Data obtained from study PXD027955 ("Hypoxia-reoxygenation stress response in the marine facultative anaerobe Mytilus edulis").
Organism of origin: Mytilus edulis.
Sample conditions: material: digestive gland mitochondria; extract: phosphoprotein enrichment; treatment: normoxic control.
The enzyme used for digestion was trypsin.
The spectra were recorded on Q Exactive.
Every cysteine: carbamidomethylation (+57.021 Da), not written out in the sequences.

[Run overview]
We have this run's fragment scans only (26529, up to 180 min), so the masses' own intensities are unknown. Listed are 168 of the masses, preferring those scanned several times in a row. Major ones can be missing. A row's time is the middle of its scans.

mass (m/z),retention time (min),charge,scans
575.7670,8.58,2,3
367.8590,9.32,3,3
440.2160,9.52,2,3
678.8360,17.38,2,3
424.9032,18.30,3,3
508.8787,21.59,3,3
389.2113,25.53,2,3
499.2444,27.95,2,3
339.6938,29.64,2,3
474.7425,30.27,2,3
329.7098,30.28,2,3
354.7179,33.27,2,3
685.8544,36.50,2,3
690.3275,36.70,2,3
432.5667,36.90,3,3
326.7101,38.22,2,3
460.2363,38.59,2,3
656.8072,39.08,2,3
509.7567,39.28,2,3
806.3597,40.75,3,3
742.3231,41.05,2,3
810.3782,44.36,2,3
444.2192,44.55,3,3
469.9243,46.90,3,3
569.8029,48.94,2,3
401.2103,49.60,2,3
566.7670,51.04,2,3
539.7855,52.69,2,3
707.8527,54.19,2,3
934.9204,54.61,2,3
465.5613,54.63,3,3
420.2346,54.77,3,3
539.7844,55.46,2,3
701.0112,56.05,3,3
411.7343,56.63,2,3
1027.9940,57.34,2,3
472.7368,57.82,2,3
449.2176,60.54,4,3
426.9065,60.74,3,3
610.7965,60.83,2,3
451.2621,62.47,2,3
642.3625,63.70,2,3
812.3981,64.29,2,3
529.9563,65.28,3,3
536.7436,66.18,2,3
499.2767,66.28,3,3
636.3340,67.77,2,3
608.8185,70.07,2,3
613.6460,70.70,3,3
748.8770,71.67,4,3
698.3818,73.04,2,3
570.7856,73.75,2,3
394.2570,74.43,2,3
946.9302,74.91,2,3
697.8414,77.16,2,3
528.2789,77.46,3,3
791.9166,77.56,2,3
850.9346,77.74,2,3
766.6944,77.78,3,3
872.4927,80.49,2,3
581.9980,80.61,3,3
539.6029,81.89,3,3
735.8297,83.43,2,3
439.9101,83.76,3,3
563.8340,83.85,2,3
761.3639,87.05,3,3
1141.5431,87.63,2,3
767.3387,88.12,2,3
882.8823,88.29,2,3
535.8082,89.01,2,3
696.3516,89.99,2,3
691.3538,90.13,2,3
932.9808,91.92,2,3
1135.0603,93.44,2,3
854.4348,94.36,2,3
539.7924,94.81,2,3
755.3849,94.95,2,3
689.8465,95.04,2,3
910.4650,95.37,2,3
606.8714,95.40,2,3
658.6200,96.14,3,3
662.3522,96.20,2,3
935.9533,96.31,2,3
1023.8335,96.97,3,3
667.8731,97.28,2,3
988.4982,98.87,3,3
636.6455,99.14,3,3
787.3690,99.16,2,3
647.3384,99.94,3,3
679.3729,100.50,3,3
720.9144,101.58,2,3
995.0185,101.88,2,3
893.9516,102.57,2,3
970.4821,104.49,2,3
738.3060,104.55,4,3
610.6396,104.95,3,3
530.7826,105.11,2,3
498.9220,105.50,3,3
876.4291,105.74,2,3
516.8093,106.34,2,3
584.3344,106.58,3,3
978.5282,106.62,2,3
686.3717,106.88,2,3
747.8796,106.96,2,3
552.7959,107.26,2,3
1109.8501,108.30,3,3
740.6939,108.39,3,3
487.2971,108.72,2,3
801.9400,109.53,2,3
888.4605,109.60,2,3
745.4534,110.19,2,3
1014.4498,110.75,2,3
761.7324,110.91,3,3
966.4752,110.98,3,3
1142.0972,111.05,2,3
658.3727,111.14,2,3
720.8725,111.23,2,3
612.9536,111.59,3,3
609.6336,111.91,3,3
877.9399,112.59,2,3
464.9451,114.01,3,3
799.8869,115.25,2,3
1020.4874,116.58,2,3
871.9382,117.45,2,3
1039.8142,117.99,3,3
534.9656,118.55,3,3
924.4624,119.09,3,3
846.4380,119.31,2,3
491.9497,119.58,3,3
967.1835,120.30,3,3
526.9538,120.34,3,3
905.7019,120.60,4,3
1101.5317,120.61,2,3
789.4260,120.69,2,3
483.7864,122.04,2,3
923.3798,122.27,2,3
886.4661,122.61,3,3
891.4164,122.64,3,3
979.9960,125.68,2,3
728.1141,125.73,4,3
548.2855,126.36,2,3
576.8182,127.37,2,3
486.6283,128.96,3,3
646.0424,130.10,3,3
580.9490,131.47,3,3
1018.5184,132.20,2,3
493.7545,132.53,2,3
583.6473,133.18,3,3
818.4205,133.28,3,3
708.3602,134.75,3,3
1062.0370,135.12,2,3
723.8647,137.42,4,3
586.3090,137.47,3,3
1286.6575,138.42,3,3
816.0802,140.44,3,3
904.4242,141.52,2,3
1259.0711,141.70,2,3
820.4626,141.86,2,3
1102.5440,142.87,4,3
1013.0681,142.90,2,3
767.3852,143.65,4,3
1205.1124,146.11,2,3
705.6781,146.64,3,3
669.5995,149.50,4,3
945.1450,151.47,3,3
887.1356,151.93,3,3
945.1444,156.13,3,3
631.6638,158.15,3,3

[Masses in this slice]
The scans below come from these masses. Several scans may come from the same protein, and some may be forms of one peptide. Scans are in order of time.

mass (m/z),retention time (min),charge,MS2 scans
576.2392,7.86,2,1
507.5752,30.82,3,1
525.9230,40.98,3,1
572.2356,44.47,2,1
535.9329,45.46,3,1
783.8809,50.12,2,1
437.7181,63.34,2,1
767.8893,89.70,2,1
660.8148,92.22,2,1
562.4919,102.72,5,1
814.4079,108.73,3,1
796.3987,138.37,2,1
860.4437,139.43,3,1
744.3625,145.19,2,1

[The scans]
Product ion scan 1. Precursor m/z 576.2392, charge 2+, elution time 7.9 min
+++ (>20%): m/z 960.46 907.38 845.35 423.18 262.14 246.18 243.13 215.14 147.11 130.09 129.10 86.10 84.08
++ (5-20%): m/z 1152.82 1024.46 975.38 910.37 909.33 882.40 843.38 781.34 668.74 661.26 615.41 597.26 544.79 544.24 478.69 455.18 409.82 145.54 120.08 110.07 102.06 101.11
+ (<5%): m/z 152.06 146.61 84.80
Assignment: IETM[Oxidation]HM[Oxidation]DDK - very high, 99%
Interpreted peaks: 147.11 (y1), 262.14 (y2), 661.26 (y5), 455.18 (y7++), 243.13 (b2), 129.10 (y1-H2O), 130.09 (y1-NH3), 597.26 (y5-CH4SO), 845.35 (y7-CH4SO), 423.18 (y7-CH4SO++), 215.14 (a2), 544.24 (precursor-CH4SO++), 84.08 (Imm-K-NH3), 86.10 (Imm-L/I), 101.11 (Imm-K), 102.06 (Imm-E), 110.07 (Imm-H)

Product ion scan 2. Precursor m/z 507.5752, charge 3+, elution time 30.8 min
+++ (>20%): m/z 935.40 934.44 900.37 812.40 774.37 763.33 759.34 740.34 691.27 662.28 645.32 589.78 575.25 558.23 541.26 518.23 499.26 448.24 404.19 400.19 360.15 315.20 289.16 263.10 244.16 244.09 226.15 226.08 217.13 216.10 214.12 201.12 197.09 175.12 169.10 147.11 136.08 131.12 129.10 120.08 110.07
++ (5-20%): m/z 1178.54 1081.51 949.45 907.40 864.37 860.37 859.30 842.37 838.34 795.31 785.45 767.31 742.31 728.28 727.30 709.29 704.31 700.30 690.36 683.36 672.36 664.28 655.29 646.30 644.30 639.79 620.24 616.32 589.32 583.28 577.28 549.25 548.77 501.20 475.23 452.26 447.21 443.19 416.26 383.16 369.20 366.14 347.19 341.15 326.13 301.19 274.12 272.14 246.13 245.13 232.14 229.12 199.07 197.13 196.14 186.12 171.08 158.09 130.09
Assignment: VNEPFDETHHAPK - very high, 99%
Interpreted peaks: 147.11 (y1), 244.16 (y2), 315.20 (y3), 452.26 (y4), 589.32 (y5), 690.36 (y6), 934.44 (y8), 1081.51 (y9), 541.26 (y9++), 589.78 (y10++), 214.12 (b2), 129.10 (y1-H2O), 130.09 (y1-NH3), 226.15 (y2-H2O), 672.36 (y6-H2O), 197.09 (b2-NH3), 326.13 (b3-NH3), 186.12 (a2), 360.15 (int(PFD)), 447.21 (int(THHA)), 727.30 (int(PFDETH)), 110.07 (Imm-H), 120.08 (Imm-F)
Probable second peptide in the scan: NERPFDTSGNDNR/3 at m/z 507.89, with 175.12 (y1), 244.09 (b2), 289.16 (y2), 400.19 (b3), 404.19 (y3), 518.23 (y4), 575.25 (y5), 662.28 (y6), 759.34 (b6), 763.33 (y7)

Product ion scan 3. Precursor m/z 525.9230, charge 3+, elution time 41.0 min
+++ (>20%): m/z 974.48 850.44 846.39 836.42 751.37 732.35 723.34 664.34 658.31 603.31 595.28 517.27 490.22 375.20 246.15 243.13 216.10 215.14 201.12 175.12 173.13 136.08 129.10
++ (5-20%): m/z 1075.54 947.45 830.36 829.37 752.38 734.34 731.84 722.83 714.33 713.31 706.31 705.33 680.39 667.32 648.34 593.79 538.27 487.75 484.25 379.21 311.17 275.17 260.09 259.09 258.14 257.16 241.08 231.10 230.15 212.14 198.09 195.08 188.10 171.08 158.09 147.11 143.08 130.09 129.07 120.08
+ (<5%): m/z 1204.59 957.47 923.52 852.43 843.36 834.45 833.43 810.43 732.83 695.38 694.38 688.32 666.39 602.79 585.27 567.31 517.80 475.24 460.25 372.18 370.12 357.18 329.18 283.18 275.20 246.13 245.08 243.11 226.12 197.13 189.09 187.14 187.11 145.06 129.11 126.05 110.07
Assignment: IEEETKNELDEAR - very high, 99%
Interpreted peaks: 175.12 (y1), 246.15 (y2), 375.20 (y3), 188.10 (y3++), 490.22 (y4), 603.31 (y5), 732.35 (y6), 846.39 (y7), 974.48 (y8), 487.75 (y8++), 1075.54 (y9), 538.27 (y9++), 1204.59 (y10), 602.79 (y10++), 667.32 (y11++), 731.84 (y12++), 243.13 (b2), 372.18 (b3), 158.09 (y1-NH3), 714.33 (y6-H2O), 829.37 (y7-NH3), 957.47 (y8-NH3), 593.79 (y10-H2O++), 658.31 (y11-H2O++), 722.83 (y12-H2O++), 723.34 (y12-NH3++), 215.14 (a2), 212.14 (int(TK-H2O)), 230.15 (int(TK)), 231.10 (int(ET)), 241.08 (int(EE-H2O)), 245.08 (int(DE)), 259.09 (int(EE)), 129.11 (Imm-R)

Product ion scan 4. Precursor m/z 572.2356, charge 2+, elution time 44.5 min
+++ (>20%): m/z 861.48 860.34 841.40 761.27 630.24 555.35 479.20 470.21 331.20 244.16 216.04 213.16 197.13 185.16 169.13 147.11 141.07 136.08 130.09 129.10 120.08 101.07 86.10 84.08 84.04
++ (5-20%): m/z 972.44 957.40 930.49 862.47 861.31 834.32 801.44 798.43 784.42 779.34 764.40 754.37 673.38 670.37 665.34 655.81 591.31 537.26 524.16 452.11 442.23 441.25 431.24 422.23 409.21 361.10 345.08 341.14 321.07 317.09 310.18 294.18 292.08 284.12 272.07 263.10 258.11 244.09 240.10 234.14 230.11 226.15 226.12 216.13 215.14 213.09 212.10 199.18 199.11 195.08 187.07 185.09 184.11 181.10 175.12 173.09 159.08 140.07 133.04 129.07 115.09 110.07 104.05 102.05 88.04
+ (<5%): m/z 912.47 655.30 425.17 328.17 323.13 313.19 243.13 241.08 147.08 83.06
Assignment: ADPVMCCYK - very high, 99%
Interpreted peaks: 147.11 (y1), 310.18 (y2), 470.21 (y3), 630.24 (y4), 761.27 (y5), 860.34 (y6), 957.40 (y7), 479.20 (y7++), 187.07 (b2), 284.12 (b3), 129.10 (y1-H2O), 130.09 (y1-NH3), 159.08 (a2), 328.17 (int(PVM)), 452.11 (int(MCC)), 84.08 (Imm-K-NH3), 88.04 (Imm-D), 104.05 (Imm-M), 133.04 (Imm-C(cam)), 136.08 (Imm-Y)

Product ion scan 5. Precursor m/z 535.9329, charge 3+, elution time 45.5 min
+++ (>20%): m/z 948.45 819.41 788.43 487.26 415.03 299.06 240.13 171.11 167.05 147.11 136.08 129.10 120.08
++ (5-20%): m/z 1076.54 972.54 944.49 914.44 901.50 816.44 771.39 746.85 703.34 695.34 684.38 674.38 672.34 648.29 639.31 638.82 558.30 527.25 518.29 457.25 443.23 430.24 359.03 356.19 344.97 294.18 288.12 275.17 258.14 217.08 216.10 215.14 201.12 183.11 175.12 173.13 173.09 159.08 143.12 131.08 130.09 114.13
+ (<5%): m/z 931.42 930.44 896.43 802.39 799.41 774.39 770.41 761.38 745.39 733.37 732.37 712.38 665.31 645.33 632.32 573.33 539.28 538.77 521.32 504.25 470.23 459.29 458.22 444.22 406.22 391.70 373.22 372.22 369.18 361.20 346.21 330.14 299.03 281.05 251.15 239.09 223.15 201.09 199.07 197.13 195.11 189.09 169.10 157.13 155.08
Assignment: LSEAEKEFNAGGPTR - very high, 99%
Interpreted peaks: 175.12 (y1), 373.22 (y3), 430.24 (y4), 487.26 (y5), 558.30 (y6), 672.34 (y7), 819.41 (y8), 948.45 (y9), 1076.54 (y10), 538.77 (y10++), 638.82 (y12++), 703.34 (y13++), 746.85 (y14++), 201.12 (b2), 356.19 (y3-NH3), 470.23 (y5-NH3), 802.39 (y8-NH3), 930.44 (y9-H2O), 931.42 (y9-NH3), 183.11 (b2-H2O), 173.13 (a2), 288.12 (int(SEA)), 458.22 (int(EAEK)), 120.08 (Imm-F), 539.28 (y10++ M+1)

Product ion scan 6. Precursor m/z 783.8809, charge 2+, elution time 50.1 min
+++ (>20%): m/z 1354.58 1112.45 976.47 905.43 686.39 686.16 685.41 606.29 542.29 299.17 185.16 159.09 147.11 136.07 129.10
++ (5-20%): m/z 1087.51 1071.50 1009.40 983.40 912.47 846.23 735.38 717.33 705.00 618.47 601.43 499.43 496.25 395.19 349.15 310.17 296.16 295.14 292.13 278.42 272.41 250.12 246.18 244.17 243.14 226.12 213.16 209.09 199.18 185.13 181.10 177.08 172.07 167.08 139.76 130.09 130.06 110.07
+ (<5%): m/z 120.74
Assignment: VINKEEDENWYK - high, 85%; IANYQAGIEPNM[Oxidation]TK as its M+1 isotope - very low, 5%
More than one peptide fits the precursor and some of the fragments.
Interpreted peaks for the first candidate: 147.11 (y1), 310.17 (y2), 496.25 (y3), 983.40 (y7), 1112.45 (y8), 1354.58 (y10), 213.16 (b2), 1071.50 (b9), 129.10 (y1-H2O), 130.09 (y1-NH3), 185.16 (a2), 136.07 (Imm-Y), 159.09 (Imm-W)

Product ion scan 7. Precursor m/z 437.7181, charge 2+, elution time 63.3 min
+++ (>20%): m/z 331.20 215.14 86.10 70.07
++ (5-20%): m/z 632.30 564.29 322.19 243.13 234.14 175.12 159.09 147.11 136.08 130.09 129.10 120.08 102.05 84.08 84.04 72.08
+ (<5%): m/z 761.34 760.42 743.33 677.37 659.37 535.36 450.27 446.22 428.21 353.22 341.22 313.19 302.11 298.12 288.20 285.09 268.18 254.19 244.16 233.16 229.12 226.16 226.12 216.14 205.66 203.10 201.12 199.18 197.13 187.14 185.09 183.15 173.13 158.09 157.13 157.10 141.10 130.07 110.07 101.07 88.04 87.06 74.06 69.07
Assignment: LEWDPSK - very high, 99%
Interpreted peaks: 147.11 (y1), 234.14 (y2), 331.20 (y3), 446.22 (y4), 632.30 (y5), 761.34 (y6), 243.13 (b2), 129.10 (y1-H2O), 130.09 (y1-NH3), 313.19 (y3-H2O), 428.21 (y4-H2O), 743.33 (y6-H2O), 215.14 (a2), 157.10 (int(PS-CO)), 185.09 (int(PS)), 302.11 (int(WD)), 70.07 (Imm-P), 84.04 (Imm-E-H2O), 84.08 (Imm-K-NH3), 86.10 (Imm-L/I), 88.04 (Imm-D), 102.05 (Imm-E), 159.09 (Imm-W)

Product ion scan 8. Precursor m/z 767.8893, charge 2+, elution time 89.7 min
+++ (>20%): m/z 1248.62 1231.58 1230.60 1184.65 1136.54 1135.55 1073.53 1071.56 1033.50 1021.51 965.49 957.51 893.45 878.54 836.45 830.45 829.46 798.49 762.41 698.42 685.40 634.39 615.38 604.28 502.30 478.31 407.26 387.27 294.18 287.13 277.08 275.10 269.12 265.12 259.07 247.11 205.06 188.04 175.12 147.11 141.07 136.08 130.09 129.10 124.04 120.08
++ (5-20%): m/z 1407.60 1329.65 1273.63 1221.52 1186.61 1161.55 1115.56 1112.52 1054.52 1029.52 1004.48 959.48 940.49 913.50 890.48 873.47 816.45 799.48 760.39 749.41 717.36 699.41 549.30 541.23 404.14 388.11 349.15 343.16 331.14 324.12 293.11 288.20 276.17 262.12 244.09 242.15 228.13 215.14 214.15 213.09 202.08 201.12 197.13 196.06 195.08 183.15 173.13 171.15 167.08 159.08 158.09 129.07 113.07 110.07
Assignment: FNSINELIEYHR - very high, 99%
Interpreted peaks: 175.12 (y1), 604.28 (y4), 717.36 (y5), 830.45 (y6), 959.48 (y7), 1073.53 (y8), 1186.61 (y9), 1273.63 (y10), 262.12 (b2), 349.15 (b3), 158.09 (y1-NH3), 331.14 (b3-H2O), 110.07 (Imm-H), 120.08 (Imm-F), 136.08 (Imm-Y)
Probable second peptide in the scan: EYEM[Oxidation]ESDGVALFK/2 at m/z 767.34, with 147.11 (y1), 293.11 (b2), 294.18 (y2), 407.26 (y3), 634.39 (y6), 749.41 (y7), 1112.52 (y10)

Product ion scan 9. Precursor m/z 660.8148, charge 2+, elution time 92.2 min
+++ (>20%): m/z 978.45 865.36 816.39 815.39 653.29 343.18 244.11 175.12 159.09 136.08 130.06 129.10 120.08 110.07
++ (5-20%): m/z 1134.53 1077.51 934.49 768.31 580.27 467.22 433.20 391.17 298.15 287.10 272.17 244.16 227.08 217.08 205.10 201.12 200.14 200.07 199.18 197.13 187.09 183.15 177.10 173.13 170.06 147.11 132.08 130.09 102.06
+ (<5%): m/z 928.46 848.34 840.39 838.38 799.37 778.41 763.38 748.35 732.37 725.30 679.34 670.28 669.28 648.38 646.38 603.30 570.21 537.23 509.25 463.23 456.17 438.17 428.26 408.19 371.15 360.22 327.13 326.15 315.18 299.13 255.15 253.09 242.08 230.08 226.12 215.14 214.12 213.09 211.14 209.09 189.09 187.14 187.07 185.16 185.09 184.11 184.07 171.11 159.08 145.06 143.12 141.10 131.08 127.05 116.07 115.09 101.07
Assignment: WGVLPDGEYER - very high, 99%
Interpreted peaks: 175.12 (y1), 467.22 (y3), 653.29 (y5), 768.31 (y6), 865.36 (y7), 978.45 (y8), 1077.51 (y9), 1134.53 (y10), 244.11 (b2), 343.18 (b3), 848.34 (y7-NH3), 315.18 (a3), 183.15 (int(LP-CO)), 185.09 (int(PD-CO)), 187.07 (int(GE)), 211.14 (int(LP)), 213.09 (int(PD)), 102.06 (Imm-E), 136.08 (Imm-Y), 159.09 (Imm-W)

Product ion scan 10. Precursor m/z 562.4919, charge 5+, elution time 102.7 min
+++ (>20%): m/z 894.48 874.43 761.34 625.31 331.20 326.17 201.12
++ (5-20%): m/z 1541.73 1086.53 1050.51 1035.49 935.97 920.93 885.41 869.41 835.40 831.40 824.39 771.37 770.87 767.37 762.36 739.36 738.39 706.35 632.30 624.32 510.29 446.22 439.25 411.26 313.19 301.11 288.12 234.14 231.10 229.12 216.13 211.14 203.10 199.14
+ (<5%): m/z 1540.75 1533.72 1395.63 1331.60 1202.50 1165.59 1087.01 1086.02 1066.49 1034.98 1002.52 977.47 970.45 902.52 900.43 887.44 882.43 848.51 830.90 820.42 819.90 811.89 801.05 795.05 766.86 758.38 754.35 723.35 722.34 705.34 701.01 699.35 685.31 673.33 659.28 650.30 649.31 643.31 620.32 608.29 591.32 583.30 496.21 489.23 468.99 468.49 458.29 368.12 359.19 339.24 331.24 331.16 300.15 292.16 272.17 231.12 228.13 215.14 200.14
Assignment: VVPIDIANDPIKHDDYKLEWDPSK as its M+1 isotope - very high, 99%
Interpreted peaks: 234.14 (y2), 331.20 (y3), 446.22 (y4), 632.30 (y5), 761.34 (y6), 874.43 (y7), 1002.52 (y8), 1165.59 (y9), 583.30 (y9++), 1395.63 (y11), 766.86 (y12++), 830.90 (y13++), 887.44 (y14++), 935.97 (y15++), 624.32 (y15+++), 1050.51 (y17++), 1086.02 (y18++), 199.14 (b2), 216.13 (y2-H2O), 313.19 (y3-H2O), 300.15 (int(DIA)), 301.11 (int(AND)), 326.17 (int(PID)), 339.24 (int(PIK)), 368.12 (int(HDD)), 439.25 (int(PIDI)), 496.21 (int(KHDD)), 510.29 (int(PIDIA)), 591.32 (int(PIKHD)), 706.35 (int(PIKHDD)), 831.40 (y13++ M+1), 1086.53 (y18++ M+1)

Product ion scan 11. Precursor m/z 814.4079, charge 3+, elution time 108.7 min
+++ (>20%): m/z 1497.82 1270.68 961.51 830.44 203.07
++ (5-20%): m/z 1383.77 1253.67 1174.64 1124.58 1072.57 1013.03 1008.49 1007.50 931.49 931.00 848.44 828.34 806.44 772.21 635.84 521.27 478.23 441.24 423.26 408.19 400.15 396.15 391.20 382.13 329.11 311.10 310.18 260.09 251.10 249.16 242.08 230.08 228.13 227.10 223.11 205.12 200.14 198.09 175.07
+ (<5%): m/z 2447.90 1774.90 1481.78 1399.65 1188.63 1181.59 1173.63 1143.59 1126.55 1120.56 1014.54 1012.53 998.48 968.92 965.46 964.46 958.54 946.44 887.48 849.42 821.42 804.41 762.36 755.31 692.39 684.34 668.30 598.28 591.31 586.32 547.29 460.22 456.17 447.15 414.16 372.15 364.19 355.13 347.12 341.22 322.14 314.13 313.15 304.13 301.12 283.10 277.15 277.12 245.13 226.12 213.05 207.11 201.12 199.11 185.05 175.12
Assignment: SDGSAYSYINLPTNKPFYLYK - very high, 99%
Interpreted peaks: 310.18 (y2), 423.26 (y3), 586.32 (y4), 830.44 (y6), 958.54 (y7), 1072.57 (y8), 1173.63 (y9), 1270.68 (y10), 635.84 (y10++), 1383.77 (y11), 692.39 (y11++), 1497.82 (y12), 887.48 (y14++), 931.00 (y15++), 1012.53 (y16++), 203.07 (b2), 260.09 (b3), 347.12 (b4), 1253.67 (y10-NH3), 185.05 (b2-H2O), 242.08 (b3-H2O), 329.11 (b4-H2O), 400.15 (b5-H2O), 175.07 (a2), 199.11 (int(PT)), 200.14 (int(IN-CO)), 223.11 (int(YS-CO)), 228.13 (int(IN)), 245.13 (int(PF)), 249.16 (int(YI-CO)), 251.10 (int(YS)), 277.15 (int(YI)), 304.13 (int(SAY-H2O)), 313.15 (int(PTN)), 322.14 (int(SAY)), 341.22 (int(INL)), 364.19 (int(SYI)), 391.20 (int(YIN)), 396.15 (int(YSY-H2O)), 408.19 (int(PFY)), 414.16 (int(YSY)), 441.24 (int(PTNK)), 478.23 (int(SYIN)), 521.27 (int(PFYL)), 684.34 (int(PFYLY)), 931.49 (y15++ M+1), 1174.64 (y9 M+1)

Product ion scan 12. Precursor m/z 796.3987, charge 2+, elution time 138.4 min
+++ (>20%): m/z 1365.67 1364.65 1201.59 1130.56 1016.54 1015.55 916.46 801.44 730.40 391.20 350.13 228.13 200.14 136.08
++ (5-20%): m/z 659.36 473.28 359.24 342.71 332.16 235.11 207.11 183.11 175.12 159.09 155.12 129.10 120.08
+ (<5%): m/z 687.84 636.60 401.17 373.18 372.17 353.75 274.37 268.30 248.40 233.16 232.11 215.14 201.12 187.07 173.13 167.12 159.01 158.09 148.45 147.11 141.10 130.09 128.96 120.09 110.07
Assignment: NLYADVDAAWNALR - very high, 99%
Interpreted peaks: 175.12 (y1), 359.24 (y3), 473.28 (y4), 659.36 (y5), 730.40 (y6), 801.44 (y7), 916.46 (y8), 1130.56 (y10), 1201.59 (y11), 1364.65 (y12), 228.13 (b2), 391.20 (b3), 158.09 (y1-NH3), 373.18 (b3-H2O), 200.14 (a2), 187.07 (int(AD)), 207.11 (int(YA-CO)), 235.11 (int(YA)), 350.13 (int(YAD)), 401.17 (int(ADVD)), 136.08 (Imm-Y), 159.09 (Imm-W), 1365.67 (y12 M+1)

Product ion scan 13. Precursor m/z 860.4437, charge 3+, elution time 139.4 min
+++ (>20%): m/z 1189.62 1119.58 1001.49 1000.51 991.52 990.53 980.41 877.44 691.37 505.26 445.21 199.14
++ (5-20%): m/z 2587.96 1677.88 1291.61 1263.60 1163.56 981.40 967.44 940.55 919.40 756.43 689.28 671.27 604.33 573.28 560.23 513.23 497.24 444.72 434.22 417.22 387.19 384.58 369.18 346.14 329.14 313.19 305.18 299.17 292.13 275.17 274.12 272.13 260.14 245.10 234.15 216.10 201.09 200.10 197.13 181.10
Assignment: VVLPM[Oxidation]TVDEYQVAQLWSVAEASK - very high, 99%
Interpreted peaks: 234.15 (y2), 305.18 (y3), 434.22 (y4), 505.26 (y5), 604.33 (y6), 691.37 (y7), 877.44 (y8), 990.53 (y9), 1189.62 (y11), 199.14 (b2), 756.43 (b7), 1000.51 (b9), 1163.56 (b10), 1291.61 (b11), 200.10 (int(AQ)), 201.09 (int(AE)), 245.10 (int(PM[Oxidation])), 272.13 (int(AEA)), 274.12 (int(WS)), 292.13 (int(YQ)), 299.17 (int(QVA)), 313.19 (int(AQL)), 346.14 (int(PM[Oxidation]T)), 387.19 (int(SVAE)), 445.21 (int(PM[Oxidation]TV)), 689.28 (int(PM[Oxidation]TVDE))

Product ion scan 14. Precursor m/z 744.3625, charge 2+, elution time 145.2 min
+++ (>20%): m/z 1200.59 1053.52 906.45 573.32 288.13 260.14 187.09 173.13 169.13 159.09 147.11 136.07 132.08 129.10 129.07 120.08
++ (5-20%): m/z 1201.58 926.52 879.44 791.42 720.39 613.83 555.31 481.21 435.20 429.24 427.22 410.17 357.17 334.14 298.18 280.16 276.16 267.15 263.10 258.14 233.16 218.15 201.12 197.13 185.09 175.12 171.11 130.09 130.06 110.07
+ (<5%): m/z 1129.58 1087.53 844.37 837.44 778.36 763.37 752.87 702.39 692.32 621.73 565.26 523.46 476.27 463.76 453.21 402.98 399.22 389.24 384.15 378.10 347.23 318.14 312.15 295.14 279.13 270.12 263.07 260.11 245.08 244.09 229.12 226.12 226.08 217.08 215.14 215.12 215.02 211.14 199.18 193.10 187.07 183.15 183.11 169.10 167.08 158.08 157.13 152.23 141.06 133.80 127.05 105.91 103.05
Assignment: TWFFDAFPSIEK - very high, 99%
Interpreted peaks: 147.11 (y1), 276.16 (y2), 389.24 (y3), 476.27 (y4), 573.32 (y5), 720.39 (y6), 791.42 (y7), 906.45 (y8), 1053.52 (y9), 1200.59 (y10), 288.13 (b2), 435.20 (b3), 129.10 (y1-H2O), 130.09 (y1-NH3), 258.14 (y2-H2O), 555.31 (y5-H2O), 702.39 (y6-H2O), 270.12 (b2-H2O), 260.14 (a2), 167.08 (int(PS-H2O)), 173.13 (int(SI-CO)), 183.11 (int(SI-H2O)), 185.09 (int(PS)), 187.07 (int(DA)), 201.12 (int(SI)), 263.10 (int(FD)), 267.15 (int(FF-CO)), 280.16 (int(PSI-H2O)), 295.14 (int(FF)), 298.18 (int(PSI)), 334.14 (int(FDA)), 410.17 (int(FFD)), 427.22 (int(PSIE)), 481.21 (int(FFDA)), 120.08 (Imm-F), 159.09 (Imm-W)

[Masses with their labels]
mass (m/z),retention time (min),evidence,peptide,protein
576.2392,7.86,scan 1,IETM[Oxidation]HM[Oxidation]DDK,Phosphatidylinositol transfer protein N-terminal domain-containing protein (A0A8S3R4W8)
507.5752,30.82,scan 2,VNEPFDETHHAPK,Phosphatidylinositol transfer protein N-terminal domain-containing protein (A0A8S3R4W8)
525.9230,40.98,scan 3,IEEETKNELDEAR,Phosphatidylinositol transfer protein N-terminal domain-containing protein (A0A8S3R4W8)
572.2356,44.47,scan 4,ADPVMCCYK,Phosphatidylinositol transfer protein N-terminal domain-containing protein (A0A8S3R4W8)
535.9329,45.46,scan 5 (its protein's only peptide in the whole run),LSEAEKEFNAGGPTR,Lissencephaly-1 homolog (A0A8S3QVH1) (rests on one peptide)
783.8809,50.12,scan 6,VINKEEDENWYK,GRB2 (A0A8S3UXG3)
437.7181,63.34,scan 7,LEWDPSK,Phosphatidylinositol transfer protein N-terminal domain-containing protein (A0A8S3R4W8)
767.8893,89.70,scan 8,FNSINELIEYHR,GRB2 (A0A8S3UXG3)
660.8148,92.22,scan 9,WGVLPDGEYER,Apextrin C-terminal domain-containing protein (A0A8S3S6C6)
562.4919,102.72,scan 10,VVPIDIANDPIKHDDYKLEWDPSK as its M+1 isotope,Phosphatidylinositol transfer protein N-terminal domain-containing protein (A0A8S3R4W8)
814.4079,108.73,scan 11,SDGSAYSYINLPTNKPFYLYK,Apextrin C-terminal domain-containing protein (A0A8S3S6C6)
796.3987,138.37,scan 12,NLYADVDAAWNALR,Protein ABHD13 (A0A8S3U7F4)
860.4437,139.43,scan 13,VVLPM[Oxidation]TVDEYQVAQLWSVAEASK,Phosphatidylinositol transfer protein N-terminal domain-containing protein (A0A8S3R4W8)
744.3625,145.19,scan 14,TWFFDAFPSIEK,Protein ABHD13 (A0A8S3U7F4)

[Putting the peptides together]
- Scans 1, 2, 3, 4, 7, 10 and 13: 7 peptides of Phosphatidylinositol transfer protein N-terminal domain-containing protein (MEDL_17288, A0A8S3R4W8). These scans cover residues 13-35, 48-60, 130-138, 157-180, 199-207 and 259-271 of its 286 residues.
- Scans 6 and 8: 2 peptides of GRB2 (MEDL_57883, A0A8S3UXG3). These scans cover residues 27-38 and 131-142 of its 218 residues.
- Scans 9 and 11: 2 peptides of Apextrin C-terminal domain-containing protein (MEDL_28645, A0A8S3S6C6). These scans cover residues 125-135 and 145-165 of its 209 residues.
- Scans 12 and 14: 2 peptides of Protein ABHD13 (MEDL_51481, A0A8S3U7F4). These scans cover residues 141-154 and 208-219 of its 288 residues.